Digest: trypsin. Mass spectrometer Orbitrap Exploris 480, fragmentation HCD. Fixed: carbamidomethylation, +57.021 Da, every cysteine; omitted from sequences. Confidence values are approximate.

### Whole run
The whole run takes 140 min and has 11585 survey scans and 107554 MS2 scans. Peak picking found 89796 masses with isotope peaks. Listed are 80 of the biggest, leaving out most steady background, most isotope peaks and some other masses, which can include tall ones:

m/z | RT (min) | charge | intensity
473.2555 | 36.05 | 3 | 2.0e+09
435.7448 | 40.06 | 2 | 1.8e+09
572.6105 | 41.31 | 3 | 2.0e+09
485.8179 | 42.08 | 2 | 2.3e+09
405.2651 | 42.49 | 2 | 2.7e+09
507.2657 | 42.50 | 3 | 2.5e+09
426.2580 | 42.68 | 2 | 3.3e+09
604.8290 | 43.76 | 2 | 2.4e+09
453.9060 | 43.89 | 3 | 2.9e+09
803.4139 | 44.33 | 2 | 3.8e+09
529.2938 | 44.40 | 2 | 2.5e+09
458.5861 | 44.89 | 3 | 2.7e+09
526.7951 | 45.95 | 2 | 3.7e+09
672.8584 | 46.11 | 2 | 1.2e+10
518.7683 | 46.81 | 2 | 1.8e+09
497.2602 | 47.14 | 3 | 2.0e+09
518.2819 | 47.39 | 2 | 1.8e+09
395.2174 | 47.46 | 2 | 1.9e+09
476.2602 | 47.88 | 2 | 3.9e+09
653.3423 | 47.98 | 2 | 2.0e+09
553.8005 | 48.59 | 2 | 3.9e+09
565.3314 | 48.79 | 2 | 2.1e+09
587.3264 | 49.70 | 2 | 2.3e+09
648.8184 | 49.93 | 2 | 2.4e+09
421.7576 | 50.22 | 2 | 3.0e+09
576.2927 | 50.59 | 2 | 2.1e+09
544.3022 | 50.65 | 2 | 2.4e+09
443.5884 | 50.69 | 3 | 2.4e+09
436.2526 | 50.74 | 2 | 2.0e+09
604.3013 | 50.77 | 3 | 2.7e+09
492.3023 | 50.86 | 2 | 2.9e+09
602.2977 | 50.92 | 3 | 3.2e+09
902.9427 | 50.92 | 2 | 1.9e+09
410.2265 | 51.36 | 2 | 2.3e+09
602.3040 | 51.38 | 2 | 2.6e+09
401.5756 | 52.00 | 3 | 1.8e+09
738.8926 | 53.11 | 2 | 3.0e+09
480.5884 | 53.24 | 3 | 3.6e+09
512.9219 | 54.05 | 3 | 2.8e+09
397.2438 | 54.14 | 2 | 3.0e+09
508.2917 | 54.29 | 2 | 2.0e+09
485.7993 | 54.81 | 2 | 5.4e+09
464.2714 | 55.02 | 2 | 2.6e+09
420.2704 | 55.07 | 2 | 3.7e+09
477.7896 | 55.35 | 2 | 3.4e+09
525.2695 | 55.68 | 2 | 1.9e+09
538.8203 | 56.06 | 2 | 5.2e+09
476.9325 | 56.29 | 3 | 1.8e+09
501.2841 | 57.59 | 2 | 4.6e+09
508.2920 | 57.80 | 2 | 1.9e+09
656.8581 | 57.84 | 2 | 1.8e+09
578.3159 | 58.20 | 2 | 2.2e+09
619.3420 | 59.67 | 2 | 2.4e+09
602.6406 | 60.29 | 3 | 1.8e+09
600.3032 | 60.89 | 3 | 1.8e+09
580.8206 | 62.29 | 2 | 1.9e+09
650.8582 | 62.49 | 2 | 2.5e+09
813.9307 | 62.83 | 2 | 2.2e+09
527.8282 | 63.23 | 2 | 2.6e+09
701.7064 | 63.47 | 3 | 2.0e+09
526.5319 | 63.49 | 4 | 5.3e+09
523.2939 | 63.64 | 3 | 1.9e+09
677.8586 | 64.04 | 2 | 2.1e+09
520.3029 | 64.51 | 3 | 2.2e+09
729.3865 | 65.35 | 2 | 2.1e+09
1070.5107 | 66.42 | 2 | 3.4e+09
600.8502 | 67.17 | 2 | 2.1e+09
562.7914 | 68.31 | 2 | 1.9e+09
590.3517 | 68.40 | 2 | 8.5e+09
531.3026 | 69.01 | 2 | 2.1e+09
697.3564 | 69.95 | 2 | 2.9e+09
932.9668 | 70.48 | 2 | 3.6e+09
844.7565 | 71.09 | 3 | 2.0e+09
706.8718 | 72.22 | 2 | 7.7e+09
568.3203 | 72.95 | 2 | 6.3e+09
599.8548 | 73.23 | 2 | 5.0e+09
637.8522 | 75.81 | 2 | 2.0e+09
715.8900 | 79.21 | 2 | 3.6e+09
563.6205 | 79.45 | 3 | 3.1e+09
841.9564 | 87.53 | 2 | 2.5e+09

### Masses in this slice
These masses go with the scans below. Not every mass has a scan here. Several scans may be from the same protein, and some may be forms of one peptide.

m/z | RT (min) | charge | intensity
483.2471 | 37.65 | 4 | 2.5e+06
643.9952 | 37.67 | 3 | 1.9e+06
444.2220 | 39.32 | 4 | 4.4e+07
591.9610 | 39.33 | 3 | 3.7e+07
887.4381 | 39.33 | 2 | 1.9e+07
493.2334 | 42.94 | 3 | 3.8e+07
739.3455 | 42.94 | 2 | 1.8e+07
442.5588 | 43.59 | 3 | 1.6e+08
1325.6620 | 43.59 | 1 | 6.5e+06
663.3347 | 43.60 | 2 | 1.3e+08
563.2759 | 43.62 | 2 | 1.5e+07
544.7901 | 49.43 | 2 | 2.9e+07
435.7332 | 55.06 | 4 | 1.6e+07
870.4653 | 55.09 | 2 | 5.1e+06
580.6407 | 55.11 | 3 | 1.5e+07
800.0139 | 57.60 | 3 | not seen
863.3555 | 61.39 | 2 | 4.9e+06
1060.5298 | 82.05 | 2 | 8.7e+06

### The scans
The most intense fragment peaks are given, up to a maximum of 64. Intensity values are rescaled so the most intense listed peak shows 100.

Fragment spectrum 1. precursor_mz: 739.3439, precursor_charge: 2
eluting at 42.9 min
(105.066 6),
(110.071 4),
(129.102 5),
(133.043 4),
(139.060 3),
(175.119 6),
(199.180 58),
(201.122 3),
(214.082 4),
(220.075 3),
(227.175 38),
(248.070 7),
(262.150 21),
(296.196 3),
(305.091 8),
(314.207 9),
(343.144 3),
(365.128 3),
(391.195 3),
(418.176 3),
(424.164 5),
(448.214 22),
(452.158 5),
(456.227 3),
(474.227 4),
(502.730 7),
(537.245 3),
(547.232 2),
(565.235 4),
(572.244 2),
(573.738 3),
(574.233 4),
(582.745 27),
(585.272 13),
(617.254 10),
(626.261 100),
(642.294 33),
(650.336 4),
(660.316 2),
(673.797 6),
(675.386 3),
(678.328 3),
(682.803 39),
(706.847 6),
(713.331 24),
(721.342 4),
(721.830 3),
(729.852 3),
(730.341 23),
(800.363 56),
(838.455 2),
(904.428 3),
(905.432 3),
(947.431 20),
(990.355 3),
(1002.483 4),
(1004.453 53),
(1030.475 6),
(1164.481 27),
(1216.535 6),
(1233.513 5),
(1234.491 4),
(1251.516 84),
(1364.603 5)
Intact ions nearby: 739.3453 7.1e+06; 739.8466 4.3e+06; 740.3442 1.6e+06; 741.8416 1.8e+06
Likeliest peptide: ILSCGFSAGHGESR
How sure: firm
Protein: Anaerobic ribonucleoside-triphosphate reductase (nrdD, A0A6N2UQF2, Bacteroides intestinalis)
Peak assignments:
175.12: y(1)
262.15: y(2)
391.20: y(3)
448.21: y(4)
585.27: y(5)
642.29: y(6)
713.33: y(7)
800.36: y(8)
947.43: y(9)
1004.45: y(10)
502.73: y(10)^2+
1164.48: y(11)
582.75: y(11)^2+
1251.52: y(12)
626.26: y(12)^2+
1364.60: y(13)
682.80: y(13)^2+
227.18: b(2)
314.21: b(3)
678.33: b(6)
1030.48: b(10)
1216.54: b(12)
573.74: y(11)-H2O^2+
574.23: y(11)-NH3^2+
1233.51: y(12)-H2O
1234.49: y(12)-NH3
617.25: y(12)-H2O^2+
673.80: y(13)-H2O^2+
296.20: b(3)-H2O
456.23: b(4)-H2O
660.32: b(6)-H2O
199.18: a(2)
650.34: a(6)
1002.48: a(10)
730.34: precursor-H2O^2+
201.12: internal LS
220.08: internal SC-CO
248.07: internal SC
305.09: internal SCG
365.13: internal CGF
418.18: internal LSCG
452.16: internal SCGF
110.07: imm(H)
133.04: imm(C(cam))

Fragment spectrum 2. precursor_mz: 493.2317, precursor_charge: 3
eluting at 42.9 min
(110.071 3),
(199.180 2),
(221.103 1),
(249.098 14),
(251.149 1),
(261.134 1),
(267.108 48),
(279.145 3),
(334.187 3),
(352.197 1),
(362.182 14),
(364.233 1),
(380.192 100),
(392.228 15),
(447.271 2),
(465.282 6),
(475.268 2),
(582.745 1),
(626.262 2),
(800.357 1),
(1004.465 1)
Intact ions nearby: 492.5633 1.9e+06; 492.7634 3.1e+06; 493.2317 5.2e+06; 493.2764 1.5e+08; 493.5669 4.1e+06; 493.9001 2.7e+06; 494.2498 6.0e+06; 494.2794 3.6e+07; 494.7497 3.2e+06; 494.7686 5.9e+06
Same neutral mass as scan 1, at another charge and at about the same time. Recurring here: scan 1's y(8), y(10), y(11)^2+ and y(12)^2+.
Likeliest peptide: ILSCGFSAGHGESR
How sure: good
Protein: Anaerobic ribonucleoside-triphosphate reductase (nrdD, A0A6N2UQF2, Bacteroides intestinalis)
Peak assignments:
800.36: y(8)
1004.47: y(10)
582.75: y(11)^2+
626.26: y(12)^2+
199.18: a(2)
110.07: imm(H)

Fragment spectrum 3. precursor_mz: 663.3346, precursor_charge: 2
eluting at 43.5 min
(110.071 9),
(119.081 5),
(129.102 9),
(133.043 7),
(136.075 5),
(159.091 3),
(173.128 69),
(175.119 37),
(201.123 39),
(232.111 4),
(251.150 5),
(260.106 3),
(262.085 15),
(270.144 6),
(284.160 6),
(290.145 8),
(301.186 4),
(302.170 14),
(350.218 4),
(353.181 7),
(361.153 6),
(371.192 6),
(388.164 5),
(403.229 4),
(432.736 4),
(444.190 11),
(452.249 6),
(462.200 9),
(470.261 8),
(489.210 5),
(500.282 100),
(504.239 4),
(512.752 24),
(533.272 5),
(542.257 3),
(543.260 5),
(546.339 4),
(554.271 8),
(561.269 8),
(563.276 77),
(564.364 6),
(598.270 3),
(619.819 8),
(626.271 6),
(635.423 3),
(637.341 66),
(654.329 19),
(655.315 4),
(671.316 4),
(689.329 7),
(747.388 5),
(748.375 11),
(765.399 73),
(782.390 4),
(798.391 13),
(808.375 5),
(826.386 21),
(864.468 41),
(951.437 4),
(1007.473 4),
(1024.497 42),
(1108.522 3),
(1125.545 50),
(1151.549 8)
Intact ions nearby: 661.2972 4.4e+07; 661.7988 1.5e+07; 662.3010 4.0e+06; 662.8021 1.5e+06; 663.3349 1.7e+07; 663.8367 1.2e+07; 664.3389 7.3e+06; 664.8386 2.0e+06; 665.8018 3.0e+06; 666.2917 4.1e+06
Likeliest peptide: SLTCVQHPLDR
How sure: firm
Protein: Anaerobic ribonucleoside-triphosphate reductase (nrdD, A0A6N2UQF2, Bacteroides intestinalis)
Peak assignments:
175.12: y(1)
290.15: y(2)
403.23: y(3)
500.28: y(4)
637.34: y(5)
765.40: y(6)
864.47: y(7)
432.74: y(7)^2+
1024.50: y(8)
512.75: y(8)^2+
1125.55: y(9)
563.28: y(9)^2+
619.82: y(10)^2+
201.12: b(2)
302.17: b(3)
462.20: b(4)
561.27: b(5)
689.33: b(6)
826.39: b(7)
1151.55: b(10)
747.39: y(6)-H2O
748.38: y(6)-NH3
1007.47: y(8)-NH3
504.24: y(8)-NH3^2+
1108.52: y(9)-NH3
554.27: y(9)-H2O^2+
284.16: b(3)-H2O
444.19: b(4)-H2O
543.26: b(5)-H2O
671.32: b(6)-H2O
808.38: b(7)-H2O
173.13: a(2)
533.27: a(5)
798.39: a(7)
654.33: precursor-H2O^2+
232.11: internal CV-CO
260.11: internal CV
262.09: internal TC
361.15: internal TCV
388.16: internal CVQ
489.21: internal TCVQ
110.07: imm(H)
133.04: imm(C(cam))

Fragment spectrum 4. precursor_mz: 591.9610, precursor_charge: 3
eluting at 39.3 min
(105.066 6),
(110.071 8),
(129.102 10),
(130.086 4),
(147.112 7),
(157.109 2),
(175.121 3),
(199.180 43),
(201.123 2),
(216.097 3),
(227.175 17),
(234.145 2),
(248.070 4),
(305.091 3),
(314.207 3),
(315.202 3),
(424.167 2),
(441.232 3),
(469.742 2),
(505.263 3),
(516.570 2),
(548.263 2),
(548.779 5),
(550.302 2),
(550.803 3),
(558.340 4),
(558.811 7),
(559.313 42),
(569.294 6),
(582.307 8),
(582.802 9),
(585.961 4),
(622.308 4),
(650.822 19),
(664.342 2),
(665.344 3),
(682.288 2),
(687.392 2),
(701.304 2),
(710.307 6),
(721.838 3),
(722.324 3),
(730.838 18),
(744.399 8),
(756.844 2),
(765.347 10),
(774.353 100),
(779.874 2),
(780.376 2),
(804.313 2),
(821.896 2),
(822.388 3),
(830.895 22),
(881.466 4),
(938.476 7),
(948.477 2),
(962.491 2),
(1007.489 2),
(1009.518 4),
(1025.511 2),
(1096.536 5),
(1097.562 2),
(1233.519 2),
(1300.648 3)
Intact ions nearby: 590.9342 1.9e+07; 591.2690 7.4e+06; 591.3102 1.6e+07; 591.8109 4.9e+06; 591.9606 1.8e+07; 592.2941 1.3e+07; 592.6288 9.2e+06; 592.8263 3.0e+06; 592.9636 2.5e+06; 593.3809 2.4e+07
Relative to scan 2, this peptide measures about 296.19 Da heavier. Shifted by that mass, divided by the ion's charge: scan 2's y(8) to 1096.54 (y(11) here), y(10) to 1300.65 (y(13) here), y(11)^2+ to 730.84 (y(14)^2+ here), y(12)^2+ to 774.35 (y(15)^2+ here).
Likeliest peptide: ILSCGFSAGHGESRPAK
How sure: firm
Protein: Anaerobic ribonucleoside-triphosphate reductase (nrdD, A0A6N2UQF2, Bacteroides intestinalis)
Peak assignments:
147.11: y(1)
315.20: y(3)
558.34: y(5)
744.40: y(7)
881.47: y(8)
441.23: y(8)^2+
938.48: y(9)
469.74: y(9)^2+
1009.52: y(10)
505.26: y(10)^2+
1096.54: y(11)
548.78: y(11)^2+
622.31: y(12)^2+
1300.65: y(13)
650.82: y(13)^2+
730.84: y(14)^2+
774.35: y(15)^2+
516.57: y(15)^3+
830.90: y(16)^2+
227.18: b(2)
314.21: b(3)
129.10: y(1)-H2O
130.09: y(1)-NH3
201.12: y(2)-NH3
722.32: y(14)-NH3^2+
821.90: y(16)-H2O^2+
822.39: y(16)-NH3^2+
199.18: a(2)
585.96: precursor-H2O^3+
216.10: internal SAG
248.07: internal SC
305.09: internal SCG
110.07: imm(H)

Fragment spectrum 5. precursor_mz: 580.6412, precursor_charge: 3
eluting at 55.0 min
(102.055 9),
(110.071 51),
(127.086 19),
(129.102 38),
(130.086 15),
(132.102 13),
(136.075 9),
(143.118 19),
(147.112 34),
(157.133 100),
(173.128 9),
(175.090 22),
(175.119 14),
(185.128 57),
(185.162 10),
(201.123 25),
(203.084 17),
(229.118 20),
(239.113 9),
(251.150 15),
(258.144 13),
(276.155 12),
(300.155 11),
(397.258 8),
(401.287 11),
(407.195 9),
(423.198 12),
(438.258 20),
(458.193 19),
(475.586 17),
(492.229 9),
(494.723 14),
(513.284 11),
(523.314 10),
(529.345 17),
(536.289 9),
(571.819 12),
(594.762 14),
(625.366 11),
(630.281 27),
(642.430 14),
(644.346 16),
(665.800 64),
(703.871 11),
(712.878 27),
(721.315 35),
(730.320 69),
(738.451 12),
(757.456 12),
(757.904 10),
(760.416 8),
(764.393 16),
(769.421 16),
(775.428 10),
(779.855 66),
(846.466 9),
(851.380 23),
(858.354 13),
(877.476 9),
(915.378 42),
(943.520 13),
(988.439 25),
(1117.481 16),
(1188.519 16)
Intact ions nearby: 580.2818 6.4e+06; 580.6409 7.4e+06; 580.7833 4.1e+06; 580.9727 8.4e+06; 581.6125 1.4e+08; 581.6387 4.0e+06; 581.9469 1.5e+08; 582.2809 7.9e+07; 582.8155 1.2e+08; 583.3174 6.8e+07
Likeliest peptide: AMLHTDKGEDLQLIR
How sure: firm
Protein: Anaerobic ribonucleoside-triphosphate reductase (nrdD, A0A6N2UQF2, Bacteroides intestinalis)
Peak assignments:
175.12: y(1)
401.29: y(3)
529.35: y(4)
642.43: y(5)
757.46: y(6)
943.52: y(8)
644.35: y(11)^2+
712.88: y(12)^2+
475.59: y(12)^3+
769.42: y(13)^2+
513.28: y(13)^3+
203.08: b(2)
492.23: b(9)^2+
703.87: y(12)-H2O^2+
760.42: y(13)-H2O^2+
175.09: a(2)
102.06: imm(E)
110.07: imm(H)
Likely interfering peptide: ALVEAAAEHDESLMEK, charge 3, m/z 581.61; its peaks: y(1) 147.11, b(2) 185.13, y(2) 276.16, y(3) 407.20, y(7) 851.38, y(8) 988.44, y(9) 1117.48, y(10) 1188.52

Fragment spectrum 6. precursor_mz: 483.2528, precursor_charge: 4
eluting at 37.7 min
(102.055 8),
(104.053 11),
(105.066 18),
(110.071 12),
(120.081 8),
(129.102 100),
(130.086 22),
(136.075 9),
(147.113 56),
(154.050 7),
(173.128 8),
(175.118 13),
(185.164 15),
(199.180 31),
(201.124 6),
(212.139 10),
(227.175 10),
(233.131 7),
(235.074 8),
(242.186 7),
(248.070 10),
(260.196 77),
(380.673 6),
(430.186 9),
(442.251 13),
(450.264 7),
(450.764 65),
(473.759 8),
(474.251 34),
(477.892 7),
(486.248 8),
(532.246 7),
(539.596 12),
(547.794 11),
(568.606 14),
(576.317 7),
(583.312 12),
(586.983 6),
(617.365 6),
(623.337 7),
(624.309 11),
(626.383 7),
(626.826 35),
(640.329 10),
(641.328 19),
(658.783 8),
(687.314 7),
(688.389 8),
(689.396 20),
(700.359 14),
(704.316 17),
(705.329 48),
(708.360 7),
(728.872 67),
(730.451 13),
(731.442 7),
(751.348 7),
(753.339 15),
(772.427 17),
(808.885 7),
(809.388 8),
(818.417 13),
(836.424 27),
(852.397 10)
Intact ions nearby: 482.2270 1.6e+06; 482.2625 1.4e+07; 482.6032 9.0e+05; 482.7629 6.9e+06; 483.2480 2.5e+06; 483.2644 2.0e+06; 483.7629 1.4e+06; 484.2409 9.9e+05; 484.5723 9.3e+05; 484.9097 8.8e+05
Compared with scan 4, the neutral mass is about 156.12 Da heavier. Shared peaks include that scan's b(2). Moved by the same mass, divided by the ion's charge: scan 4's y(9)^2+ to 547.79 (y(10)^2+ here), y(10)^2+ to 583.31 (y(11)^2+ here), y(11)^2+ to 626.83 (y(12)^2+ here), y(12)^2+ to 700.36 (y(13)^2+ here), y(13)^2+ to 728.87 (y(14)^2+ here).
Likeliest peptide: ILSCGFSAGHGESRPAKR
How sure: good
Protein: Anaerobic ribonucleoside-triphosphate reductase (nrdD, A0A6N2UQF2, Bacteroides intestinalis)
Peak assignments:
175.12: y(1)
547.79: y(10)^2+
583.31: y(11)^2+
626.83: y(12)^2+
700.36: y(13)^2+
728.87: y(14)^2+
486.25: y(14)^3+
808.89: y(15)^2+
539.60: y(15)^3+
852.40: y(16)^2+
568.61: y(16)^3+
227.18: b(2)
199.18: a(2)
102.06: imm(E)
110.07: imm(H)
120.08: imm(F)
809.39: y(15)^2+ iso1

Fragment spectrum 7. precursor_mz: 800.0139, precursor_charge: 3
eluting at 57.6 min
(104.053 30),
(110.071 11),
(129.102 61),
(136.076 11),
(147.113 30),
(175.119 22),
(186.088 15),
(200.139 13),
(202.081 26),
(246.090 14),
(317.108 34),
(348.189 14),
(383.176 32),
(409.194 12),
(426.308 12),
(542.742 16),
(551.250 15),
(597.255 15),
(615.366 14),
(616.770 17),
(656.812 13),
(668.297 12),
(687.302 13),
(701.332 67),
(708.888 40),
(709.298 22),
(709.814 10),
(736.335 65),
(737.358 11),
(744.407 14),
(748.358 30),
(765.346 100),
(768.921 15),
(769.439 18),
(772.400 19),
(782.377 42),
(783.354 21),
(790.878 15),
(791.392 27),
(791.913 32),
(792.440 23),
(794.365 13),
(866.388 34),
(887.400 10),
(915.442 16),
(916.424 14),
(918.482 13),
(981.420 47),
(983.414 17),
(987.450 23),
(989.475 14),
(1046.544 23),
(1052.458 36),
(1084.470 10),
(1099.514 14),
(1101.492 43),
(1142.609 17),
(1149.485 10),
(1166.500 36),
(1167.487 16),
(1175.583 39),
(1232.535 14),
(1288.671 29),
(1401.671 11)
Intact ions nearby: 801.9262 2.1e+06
Likeliest peptide: SNDVTRENANMNADTPAGMMMK
How sure: firm
Protein: Anaerobic ribonucleoside-triphosphate reductase (nrdD, A0A6N2UQF2, Bacteroides intestinalis)
Peak assignments:
147.11: y(1)
409.19: y(3)
597.26: y(5)
668.30: y(6)
765.35: y(7)
383.18: y(7)^2+
866.39: y(8)
981.42: y(9)
1052.46: y(10)
1166.50: y(11)
202.08: b(2)
317.11: b(3)
987.45: b(9)
1101.49: b(10)
551.25: b(10)^2+
1232.54: b(11)
616.77: b(11)^2+
129.10: y(1)-H2O
1149.49: y(11)-NH3
983.41: y(18)-NH3^2+
1084.47: b(10)-NH3
542.74: b(10)-NH3^2+
186.09: internal NA
246.09: internal NM
104.05: imm(M)
Likely interfering peptide: IAKLEQDLQTLSNK, charge 2, m/z 800.95; its peaks: y(3) 348.19, b(4) 426.31, y(9) 1046.54, y(10) 1175.58, y(11) 1288.67

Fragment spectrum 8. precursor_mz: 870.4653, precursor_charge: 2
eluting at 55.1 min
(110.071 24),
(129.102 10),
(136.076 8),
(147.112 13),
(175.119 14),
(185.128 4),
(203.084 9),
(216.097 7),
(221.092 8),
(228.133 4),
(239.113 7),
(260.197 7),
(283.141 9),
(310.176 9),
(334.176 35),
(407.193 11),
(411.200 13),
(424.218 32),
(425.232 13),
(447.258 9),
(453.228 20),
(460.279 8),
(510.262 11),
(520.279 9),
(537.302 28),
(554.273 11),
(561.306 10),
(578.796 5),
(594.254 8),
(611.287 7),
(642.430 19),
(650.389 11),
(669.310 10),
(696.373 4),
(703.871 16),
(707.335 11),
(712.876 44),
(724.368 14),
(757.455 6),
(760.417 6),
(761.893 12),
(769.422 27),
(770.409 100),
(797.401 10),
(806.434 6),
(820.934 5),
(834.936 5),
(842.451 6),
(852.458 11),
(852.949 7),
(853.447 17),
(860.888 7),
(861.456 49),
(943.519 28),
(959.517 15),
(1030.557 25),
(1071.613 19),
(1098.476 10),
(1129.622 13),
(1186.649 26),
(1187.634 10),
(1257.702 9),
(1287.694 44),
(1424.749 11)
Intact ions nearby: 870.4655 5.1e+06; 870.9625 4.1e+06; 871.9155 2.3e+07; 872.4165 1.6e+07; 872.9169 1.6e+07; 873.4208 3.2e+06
Same neutral mass as scan 5, in a different charge state and at about the same time. Recurring here: that scan's b(2), y(1), y(5), y(6), y(8), y(12)^2+ and y(13)^2+.
Likeliest peptide: AMLHTDKGEDLQLIR
How sure: good
Protein: Anaerobic ribonucleoside-triphosphate reductase (nrdD, A0A6N2UQF2, Bacteroides intestinalis)
Peak assignments:
175.12: y(1)
642.43: y(5)
757.46: y(6)
943.52: y(8)
1071.61: y(9)
1186.65: y(10)
1287.69: y(11)
1424.75: y(12)
712.88: y(12)^2+
769.42: y(13)^2+
834.94: y(14)^2+
203.08: b(2)
453.23: b(4)
554.27: b(5)
669.31: b(6)
797.40: b(7)
1098.48: b(10)
703.87: y(12)-H2O^2+
760.42: y(13)-H2O^2+
425.23: a(4)
861.46: precursor-H2O^2+
239.11: internal HT
110.07: imm(H)

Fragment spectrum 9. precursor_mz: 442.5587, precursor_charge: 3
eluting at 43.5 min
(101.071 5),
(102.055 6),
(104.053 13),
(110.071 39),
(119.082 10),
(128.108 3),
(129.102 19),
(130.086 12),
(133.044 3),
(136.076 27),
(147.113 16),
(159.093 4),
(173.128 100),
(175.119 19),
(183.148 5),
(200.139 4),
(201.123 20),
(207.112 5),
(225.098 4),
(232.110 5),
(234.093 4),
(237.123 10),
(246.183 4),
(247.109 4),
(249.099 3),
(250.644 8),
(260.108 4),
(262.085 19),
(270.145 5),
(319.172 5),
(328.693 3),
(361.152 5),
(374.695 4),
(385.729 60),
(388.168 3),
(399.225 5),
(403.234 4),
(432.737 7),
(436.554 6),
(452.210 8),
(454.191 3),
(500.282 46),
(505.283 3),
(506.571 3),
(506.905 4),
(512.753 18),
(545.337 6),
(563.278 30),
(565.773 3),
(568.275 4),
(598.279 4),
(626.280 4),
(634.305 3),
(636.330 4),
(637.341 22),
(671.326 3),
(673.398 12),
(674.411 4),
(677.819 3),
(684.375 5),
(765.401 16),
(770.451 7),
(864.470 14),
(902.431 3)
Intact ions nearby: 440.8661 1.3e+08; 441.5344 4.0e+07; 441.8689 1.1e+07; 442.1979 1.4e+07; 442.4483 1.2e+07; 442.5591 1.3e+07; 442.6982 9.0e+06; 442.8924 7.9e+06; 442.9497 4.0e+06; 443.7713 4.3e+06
The same neutral mass as scan 3, in a different charge state and at about the same time. The peaks in common include scan 3's y(3), y(4), y(5), y(6), y(7), y(7)^2+, y(8)^2+ and y(9)^2+.
Likeliest peptide: SLTCVQHPLDR
How sure: firm
Protein: Anaerobic ribonucleoside-triphosphate reductase (nrdD, A0A6N2UQF2, Bacteroides intestinalis)
Peak assignments:
175.12: y(1)
403.23: y(3)
500.28: y(4)
250.64: y(4)^2+
637.34: y(5)
319.17: y(5)^2+
765.40: y(6)
864.47: y(7)
432.74: y(7)^2+
512.75: y(8)^2+
563.28: y(9)^2+
201.12: b(2)
374.70: y(6)-NH3^2+
173.13: a(2)
436.55: precursor-H2O^3+
232.11: internal CV-CO
260.11: internal CV
262.09: internal TC
361.15: internal TCV
388.17: internal CVQ
101.07: imm(Q)
110.07: imm(H)
133.04: imm(C(cam))

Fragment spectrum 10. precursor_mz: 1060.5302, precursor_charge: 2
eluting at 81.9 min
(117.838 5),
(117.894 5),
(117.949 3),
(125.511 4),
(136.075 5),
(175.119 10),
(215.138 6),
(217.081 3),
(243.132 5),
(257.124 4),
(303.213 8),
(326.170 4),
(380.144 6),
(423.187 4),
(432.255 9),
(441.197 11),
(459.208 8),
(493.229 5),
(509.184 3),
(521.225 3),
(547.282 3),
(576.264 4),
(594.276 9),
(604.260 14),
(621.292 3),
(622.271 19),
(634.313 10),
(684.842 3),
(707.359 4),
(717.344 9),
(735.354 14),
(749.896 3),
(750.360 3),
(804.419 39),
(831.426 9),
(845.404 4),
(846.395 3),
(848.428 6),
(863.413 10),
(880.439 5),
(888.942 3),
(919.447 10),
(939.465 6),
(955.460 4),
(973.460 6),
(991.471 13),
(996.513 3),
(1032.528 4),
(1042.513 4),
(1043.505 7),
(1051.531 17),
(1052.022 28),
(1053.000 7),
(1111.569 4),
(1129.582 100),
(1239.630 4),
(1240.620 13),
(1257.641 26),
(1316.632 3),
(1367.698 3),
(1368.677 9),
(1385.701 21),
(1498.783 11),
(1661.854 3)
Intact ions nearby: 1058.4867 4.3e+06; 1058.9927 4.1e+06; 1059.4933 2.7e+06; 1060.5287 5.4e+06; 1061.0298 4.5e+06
Likeliest peptide: ELTDYLQQPLDGLSDEKR
How sure: firm
Protein: Anaerobic ribonucleoside-triphosphate reductase (nrdD, A0A6N2UQF2, Bacteroides intestinalis)
Peak assignments:
175.12: y(1)
303.21: y(2)
432.26: y(3)
547.28: y(4)
634.31: y(5)
804.42: y(7)
919.45: y(8)
1032.53: y(9)
1129.58: y(10)
1257.64: y(11)
1385.70: y(12)
1498.78: y(13)
749.90: y(13)^2+
1661.85: y(14)
831.43: y(14)^2+
888.94: y(15)^2+
939.47: y(16)^2+
243.13: b(2)
459.21: b(4)
622.27: b(5)
735.35: b(6)
863.41: b(7)
991.47: b(8)
1316.63: b(11)
1111.57: y(10)-H2O
1239.63: y(11)-H2O
1240.62: y(11)-NH3
1367.70: y(12)-H2O
1368.68: y(12)-NH3
684.84: y(12)-NH3^2+
326.17: b(3)-H2O
441.20: b(4)-H2O
604.26: b(5)-H2O
717.34: b(6)-H2O
845.40: b(7)-H2O
215.14: a(2)
594.28: a(5)
707.36: a(6)
1051.53: precursor-H2O^2+
1052.02: precursor-NH3^2+
217.08: internal TD
257.12: internal QQ
380.14: internal TDY
493.23: internal LTDY
136.08: imm(Y)

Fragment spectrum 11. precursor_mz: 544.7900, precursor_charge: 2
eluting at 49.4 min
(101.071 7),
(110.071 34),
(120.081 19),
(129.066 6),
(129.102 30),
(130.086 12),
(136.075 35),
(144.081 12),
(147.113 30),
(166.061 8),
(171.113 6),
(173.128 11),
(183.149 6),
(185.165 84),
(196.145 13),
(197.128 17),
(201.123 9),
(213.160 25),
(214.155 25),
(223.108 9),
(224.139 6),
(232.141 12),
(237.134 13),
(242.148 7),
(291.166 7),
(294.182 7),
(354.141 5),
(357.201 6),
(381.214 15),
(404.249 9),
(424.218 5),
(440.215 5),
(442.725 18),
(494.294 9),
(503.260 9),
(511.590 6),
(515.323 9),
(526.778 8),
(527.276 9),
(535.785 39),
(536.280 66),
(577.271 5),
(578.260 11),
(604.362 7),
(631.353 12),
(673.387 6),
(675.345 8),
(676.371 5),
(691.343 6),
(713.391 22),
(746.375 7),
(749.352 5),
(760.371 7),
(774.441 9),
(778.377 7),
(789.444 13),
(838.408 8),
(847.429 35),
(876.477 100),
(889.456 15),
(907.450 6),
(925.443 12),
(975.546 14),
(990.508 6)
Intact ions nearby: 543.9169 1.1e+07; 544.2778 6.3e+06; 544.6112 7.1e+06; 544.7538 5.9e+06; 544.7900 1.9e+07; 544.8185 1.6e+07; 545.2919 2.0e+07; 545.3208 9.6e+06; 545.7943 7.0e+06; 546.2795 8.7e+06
Likeliest peptide: QITDHISFK
How sure: firm
Protein: Anaerobic ribonucleoside-triphosphate reductase (nrdD, A0A6N2UQF2, Bacteroides intestinalis)
Peak assignments:
147.11: y(1)
294.18: y(2)
381.21: y(3)
494.29: y(4)
631.35: y(5)
746.38: y(6)
847.43: y(7)
424.22: y(7)^2+
242.15: b(2)
129.10: y(1)-H2O
130.09: y(1)-NH3
224.14: b(2)-H2O
440.22: b(4)-H2O
577.27: b(5)-H2O
578.26: b(5)-NH3
691.34: b(6)-NH3
778.38: b(7)-NH3
925.44: b(8)-NH3
101.07: a(1)
214.16: a(2)
535.79: precursor-H2O^2+
536.28: precursor-NH3^2+
354.14: internal TDH
110.07: imm(H)
120.08: imm(F)
Likely interfering peptide: IVSGQSIIGSK, charge 2, m/z 544.82; its peaks: b(2) 213.16, y(3) 291.17, y(4) 404.25, y(6) 604.36, y(8) 789.44, y(9) 876.48, y(10) 975.55

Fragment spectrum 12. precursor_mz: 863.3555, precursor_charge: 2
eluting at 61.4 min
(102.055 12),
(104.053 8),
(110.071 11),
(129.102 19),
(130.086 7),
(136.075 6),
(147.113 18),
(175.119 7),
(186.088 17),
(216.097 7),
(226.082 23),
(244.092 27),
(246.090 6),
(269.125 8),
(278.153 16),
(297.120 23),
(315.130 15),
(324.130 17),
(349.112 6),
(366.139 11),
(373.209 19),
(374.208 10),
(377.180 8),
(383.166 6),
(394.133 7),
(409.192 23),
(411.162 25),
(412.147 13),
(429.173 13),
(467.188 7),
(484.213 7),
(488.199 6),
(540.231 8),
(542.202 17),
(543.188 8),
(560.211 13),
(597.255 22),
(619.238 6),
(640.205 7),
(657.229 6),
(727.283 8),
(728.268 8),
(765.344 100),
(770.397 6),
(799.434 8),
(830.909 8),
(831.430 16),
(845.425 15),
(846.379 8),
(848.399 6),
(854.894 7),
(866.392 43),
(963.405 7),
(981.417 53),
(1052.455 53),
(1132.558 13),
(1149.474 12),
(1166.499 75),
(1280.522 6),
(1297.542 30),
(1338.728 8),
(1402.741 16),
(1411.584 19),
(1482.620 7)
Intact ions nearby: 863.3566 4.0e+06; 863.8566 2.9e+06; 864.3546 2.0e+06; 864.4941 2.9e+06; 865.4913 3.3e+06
Against scan 7, the neutral mass is about 672.32 Da lighter. Recurring here: that scan's y(1), y(3), y(5), y(7), y(8), y(9), y(10) and y(11). Moved by the same mass: scan 7's b(9) to 315.13 (b(3) here), b(10) to 429.17 (b(4) here), b(11) to 560.21 (b(5) here).
Likeliest peptide: ENANMNADTPAGMMMK
How sure: firm
Protein: Anaerobic ribonucleoside-triphosphate reductase (nrdD, A0A6N2UQF2, Bacteroides intestinalis)
Peak assignments:
147.11: y(1)
278.15: y(2)
409.19: y(3)
540.23: y(4)
597.26: y(5)
765.34: y(7)
866.39: y(8)
981.42: y(9)
1052.46: y(10)
1166.50: y(11)
1297.54: y(12)
1411.58: y(13)
1482.62: y(14)
244.09: b(2)
315.13: b(3)
429.17: b(4)
560.21: b(5)
129.10: y(1)-H2O
130.09: y(1)-NH3
963.41: y(9)-H2O
1149.47: y(11)-NH3
1280.52: y(12)-NH3
226.08: b(2)-H2O
297.12: b(3)-H2O
411.16: b(4)-H2O
412.15: b(4)-NH3
542.20: b(5)-H2O
543.19: b(5)-NH3
657.23: b(6)-NH3
727.28: b(7)-H2O
728.27: b(7)-NH3
102.06: a(1)
216.10: a(2)
186.09: internal NA
246.09: internal NM
488.20: internal PAGMM
619.24: internal PAGMMM
104.05: imm(M)

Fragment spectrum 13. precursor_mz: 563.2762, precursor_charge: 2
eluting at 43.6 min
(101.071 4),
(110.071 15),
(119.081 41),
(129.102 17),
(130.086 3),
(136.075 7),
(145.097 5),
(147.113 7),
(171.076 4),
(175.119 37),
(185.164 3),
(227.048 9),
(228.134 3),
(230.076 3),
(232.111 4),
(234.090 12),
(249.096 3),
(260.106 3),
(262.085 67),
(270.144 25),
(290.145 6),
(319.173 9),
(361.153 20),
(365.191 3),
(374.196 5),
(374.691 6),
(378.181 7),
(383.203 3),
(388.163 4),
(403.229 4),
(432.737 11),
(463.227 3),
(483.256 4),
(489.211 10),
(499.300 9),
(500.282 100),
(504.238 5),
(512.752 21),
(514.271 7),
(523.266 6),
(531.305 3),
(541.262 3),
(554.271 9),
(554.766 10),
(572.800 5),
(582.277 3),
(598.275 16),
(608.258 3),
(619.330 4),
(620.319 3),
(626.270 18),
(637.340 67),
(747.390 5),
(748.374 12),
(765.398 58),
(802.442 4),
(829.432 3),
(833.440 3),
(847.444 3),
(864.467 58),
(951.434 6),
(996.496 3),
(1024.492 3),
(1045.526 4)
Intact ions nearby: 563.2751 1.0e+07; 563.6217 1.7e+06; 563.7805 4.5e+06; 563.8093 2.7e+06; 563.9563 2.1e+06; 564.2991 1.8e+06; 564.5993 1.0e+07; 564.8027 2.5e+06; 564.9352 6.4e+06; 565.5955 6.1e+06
Against scan 9, the neutral mass is about 200.12 Da lighter. The two peak together, so the shorter may have broken off the longer in the ion source. Recurring here: scan 9's y(3), y(4), y(5), y(5)^2+, y(6), y(7), y(7)^2+ and y(8)^2+.
Likeliest peptide: TCVQHPLDR
How sure: firm
Protein: Anaerobic ribonucleoside-triphosphate reductase (nrdD, A0A6N2UQF2, Bacteroides intestinalis)
Peak assignments:
175.12: y(1)
290.15: y(2)
403.23: y(3)
500.28: y(4)
637.34: y(5)
319.17: y(5)^2+
765.40: y(6)
383.20: y(6)^2+
864.47: y(7)
432.74: y(7)^2+
1024.49: y(8)
512.75: y(8)^2+
262.09: b(2)
361.15: b(3)
489.21: b(4)
626.27: b(5)
951.43: b(8)
483.26: y(4)-NH3
619.33: y(5)-H2O
620.32: y(5)-NH3
747.39: y(6)-H2O
748.37: y(6)-NH3
374.20: y(6)-H2O^2+
374.69: y(6)-NH3^2+
847.44: y(7)-NH3
504.24: y(8)-NH3^2+
608.26: b(5)-H2O
234.09: a(2)
598.28: a(5)
554.27: precursor-H2O^2+
554.77: precursor-NH3^2+
228.13: internal VQ
232.11: internal CV-CO
260.11: internal CV
365.19: internal VQH
388.16: internal CVQ
463.23: internal HPLD
101.07: imm(Q)
110.07: imm(H)

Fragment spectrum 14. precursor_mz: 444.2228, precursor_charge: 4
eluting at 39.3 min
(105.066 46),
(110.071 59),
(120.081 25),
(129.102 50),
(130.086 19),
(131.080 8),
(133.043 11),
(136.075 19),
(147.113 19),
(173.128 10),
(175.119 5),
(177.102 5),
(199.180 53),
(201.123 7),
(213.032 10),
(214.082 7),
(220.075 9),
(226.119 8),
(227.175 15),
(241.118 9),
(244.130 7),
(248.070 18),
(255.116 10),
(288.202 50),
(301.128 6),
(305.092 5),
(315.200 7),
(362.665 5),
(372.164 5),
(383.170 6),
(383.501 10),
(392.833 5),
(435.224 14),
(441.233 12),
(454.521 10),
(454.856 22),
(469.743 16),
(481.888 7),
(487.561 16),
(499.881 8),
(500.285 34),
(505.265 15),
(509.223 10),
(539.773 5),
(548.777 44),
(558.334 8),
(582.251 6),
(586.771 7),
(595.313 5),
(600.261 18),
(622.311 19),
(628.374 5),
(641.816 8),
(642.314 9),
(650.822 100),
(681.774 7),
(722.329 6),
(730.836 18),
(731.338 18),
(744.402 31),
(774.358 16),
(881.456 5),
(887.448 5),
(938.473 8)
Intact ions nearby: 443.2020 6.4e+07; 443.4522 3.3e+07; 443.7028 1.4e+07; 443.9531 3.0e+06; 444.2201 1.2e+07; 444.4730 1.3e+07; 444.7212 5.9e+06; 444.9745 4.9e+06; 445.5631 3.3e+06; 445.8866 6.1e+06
The same neutral mass as scan 4, at another charge and at about the same time. Shared peaks include scan 4's y(9), y(9)^2+, y(10)^2+, y(11)^2+, y(12)^2+, y(13)^2+, y(14)^2+ and y(15)^2+.
Likeliest peptide: ILSCGFSAGHGESRPAK
How sure: firm
Protein: Anaerobic ribonucleoside-triphosphate reductase (nrdD, A0A6N2UQF2, Bacteroides intestinalis)
Peak assignments:
147.11: y(1)
315.20: y(3)
558.33: y(5)
744.40: y(7)
881.46: y(8)
441.23: y(8)^2+
938.47: y(9)
469.74: y(9)^2+
505.27: y(10)^2+
548.78: y(11)^2+
622.31: y(12)^2+
650.82: y(13)^2+
730.84: y(14)^2+
487.56: y(14)^3+
774.36: y(15)^2+
227.18: b(2)
129.10: y(1)-H2O
130.09: y(1)-NH3
201.12: y(2)-NH3
539.77: y(11)-H2O^2+
641.82: y(13)-H2O^2+
642.31: y(13)-NH3^2+
722.33: y(14)-NH3^2+
199.18: a(2)
220.08: internal SC-CO
248.07: internal SC
305.09: internal SCG
110.07: imm(H)
120.08: imm(F)
133.04: imm(C(cam))
731.34: y(14)^2+ iso1

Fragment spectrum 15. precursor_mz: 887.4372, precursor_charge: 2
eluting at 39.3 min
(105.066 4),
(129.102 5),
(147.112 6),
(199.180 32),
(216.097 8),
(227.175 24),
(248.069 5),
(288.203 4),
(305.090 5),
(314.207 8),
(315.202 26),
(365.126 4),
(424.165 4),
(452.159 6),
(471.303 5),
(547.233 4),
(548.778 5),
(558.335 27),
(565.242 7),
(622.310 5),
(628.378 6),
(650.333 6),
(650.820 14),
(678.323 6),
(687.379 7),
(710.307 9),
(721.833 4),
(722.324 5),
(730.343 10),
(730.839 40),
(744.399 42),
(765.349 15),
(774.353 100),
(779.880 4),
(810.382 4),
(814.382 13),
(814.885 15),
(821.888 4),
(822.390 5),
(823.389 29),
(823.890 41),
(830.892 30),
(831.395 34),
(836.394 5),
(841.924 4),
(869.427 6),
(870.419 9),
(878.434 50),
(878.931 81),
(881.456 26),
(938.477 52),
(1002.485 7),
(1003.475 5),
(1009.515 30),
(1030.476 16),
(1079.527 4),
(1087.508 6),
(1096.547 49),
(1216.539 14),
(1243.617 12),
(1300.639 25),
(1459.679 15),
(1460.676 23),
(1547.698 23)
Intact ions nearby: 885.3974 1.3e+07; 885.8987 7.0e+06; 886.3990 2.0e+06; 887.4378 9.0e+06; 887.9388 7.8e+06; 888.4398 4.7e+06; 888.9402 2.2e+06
The same neutral mass as scan 4, in a different charge state and at about the same time. Recurring here: scan 4's y(11), y(11)^2+, y(12)^2+, y(13), y(13)^2+, y(14)^2+, y(15)^2+ and y(16)^2+.
Likeliest peptide: ILSCGFSAGHGESRPAK
How sure: firm
Protein: Anaerobic ribonucleoside-triphosphate reductase (nrdD, A0A6N2UQF2, Bacteroides intestinalis)
Peak assignments:
147.11: y(1)
315.20: y(3)
471.30: y(4)
558.34: y(5)
687.38: y(6)
744.40: y(7)
881.46: y(8)
938.48: y(9)
1009.52: y(10)
1096.55: y(11)
548.78: y(11)^2+
1243.62: y(12)
622.31: y(12)^2+
1300.64: y(13)
650.82: y(13)^2+
1460.68: y(14)
730.84: y(14)^2+
1547.70: y(15)
774.35: y(15)^2+
830.89: y(16)^2+
227.18: b(2)
314.21: b(3)
678.32: b(6)
836.39: b(8)
1030.48: b(10)
1216.54: b(12)
1459.68: b(14)
730.34: b(14)^2+
814.38: b(16)^2+
129.10: y(1)-H2O
1079.53: y(11)-NH3
722.32: y(14)-NH3^2+
821.89: y(16)-H2O^2+
822.39: y(16)-NH3^2+
721.83: b(14)-NH3^2+
199.18: a(2)
650.33: a(6)
1002.49: a(10)
878.43: precursor-H2O^2+
878.93: precursor-NH3^2+
216.10: internal SAG
248.07: internal SC
305.09: internal SCG
365.13: internal CGF
452.16: internal SCGF
814.89: b(16)^2+ iso1
831.40: y(16)^2+ iso1

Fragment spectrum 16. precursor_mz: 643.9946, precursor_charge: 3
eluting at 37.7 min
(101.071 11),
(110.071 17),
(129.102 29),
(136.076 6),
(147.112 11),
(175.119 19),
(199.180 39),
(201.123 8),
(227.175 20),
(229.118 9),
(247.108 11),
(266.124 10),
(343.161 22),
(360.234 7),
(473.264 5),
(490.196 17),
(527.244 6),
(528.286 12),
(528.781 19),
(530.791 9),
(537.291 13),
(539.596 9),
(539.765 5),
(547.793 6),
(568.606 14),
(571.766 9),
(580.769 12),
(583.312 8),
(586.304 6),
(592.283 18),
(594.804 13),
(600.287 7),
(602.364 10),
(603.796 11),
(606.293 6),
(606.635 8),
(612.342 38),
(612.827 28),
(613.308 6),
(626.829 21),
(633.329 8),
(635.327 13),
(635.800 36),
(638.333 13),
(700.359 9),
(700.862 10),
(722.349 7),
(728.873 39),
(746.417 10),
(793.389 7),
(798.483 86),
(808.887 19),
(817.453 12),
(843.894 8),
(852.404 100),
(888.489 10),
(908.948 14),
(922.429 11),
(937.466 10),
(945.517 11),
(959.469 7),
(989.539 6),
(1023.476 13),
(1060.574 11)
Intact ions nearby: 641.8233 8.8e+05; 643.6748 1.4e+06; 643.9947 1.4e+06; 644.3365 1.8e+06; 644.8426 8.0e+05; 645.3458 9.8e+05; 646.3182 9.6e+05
Same neutral mass as scan 6, in a different charge state and at about the same time. Recurring here: that scan's y(11)^2+, y(12)^2+, y(13)^2+, y(14)^2+, y(15)^2+, y(15)^3+, y(16)^2+ and y(16)^3+.
Likeliest peptide: ILSCGFSAGHGESRPAKR
How sure: firm
Protein: Anaerobic ribonucleoside-triphosphate reductase (nrdD, A0A6N2UQF2, Bacteroides intestinalis)
Peak assignments:
175.12: y(1)
547.79: y(10)^2+
583.31: y(11)^2+
626.83: y(12)^2+
700.36: y(13)^2+
728.87: y(14)^2+
808.89: y(15)^2+
539.60: y(15)^3+
852.40: y(16)^2+
568.61: y(16)^3+
908.95: y(17)^2+
227.18: b(2)
843.89: y(16)-NH3^2+
199.18: a(2)
266.12: internal AGH
110.07: imm(H)
700.86: y(13)^2+ iso1
Likely interfering peptide: VEATAAIEGSGKR, charge 2, m/z 644.84; its peaks: b(2) 229.12, y(3) 360.23, y(6) 633.33, y(7) 746.42, y(8) 817.45, y(9) 888.49, y(10) 989.54, y(11) 1060.57

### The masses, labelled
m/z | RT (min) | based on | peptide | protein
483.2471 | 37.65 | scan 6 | ILSCGFSAGHGESRPAKR | nrdD
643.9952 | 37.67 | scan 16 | ILSCGFSAGHGESRPAKR | nrdD
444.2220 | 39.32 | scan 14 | ILSCGFSAGHGESRPAK | nrdD
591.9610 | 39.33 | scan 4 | ILSCGFSAGHGESRPAK | nrdD
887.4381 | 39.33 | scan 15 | ILSCGFSAGHGESRPAK | nrdD
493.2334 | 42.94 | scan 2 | ILSCGFSAGHGESR | nrdD
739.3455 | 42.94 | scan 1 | ILSCGFSAGHGESR | nrdD
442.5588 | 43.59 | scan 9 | SLTCVQHPLDR | nrdD
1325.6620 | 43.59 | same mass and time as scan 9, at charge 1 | SLTCVQHPLDR | nrdD
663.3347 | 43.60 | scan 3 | SLTCVQHPLDR | nrdD
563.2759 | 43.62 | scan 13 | TCVQHPLDR | nrdD
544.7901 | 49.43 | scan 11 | QITDHISFK | nrdD
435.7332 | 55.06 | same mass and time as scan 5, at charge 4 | AMLHTDKGEDLQLIR | nrdD
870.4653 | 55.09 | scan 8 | AMLHTDKGEDLQLIR | nrdD
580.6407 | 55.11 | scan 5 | AMLHTDKGEDLQLIR | nrdD
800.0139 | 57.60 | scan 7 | SNDVTRENANMNADTPAGMMMK | nrdD
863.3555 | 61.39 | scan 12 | ENANMNADTPAGMMMK | nrdD
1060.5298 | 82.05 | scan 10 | ELTDYLQQPLDGLSDEKR | nrdD

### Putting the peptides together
- Scans 1, 2, 3, 4, 5, 6, 7, 8, 9, 10, 11, 12, 13, 14, 15 and 16: 10 peptides of Anaerobic ribonucleoside-triphosphate reductase (nrdD, A0A6N2UQF2, Bacteroides intestinalis). These scans cover residues 27-50, 107-128, 168-196 and 258-275 of its 735 residues.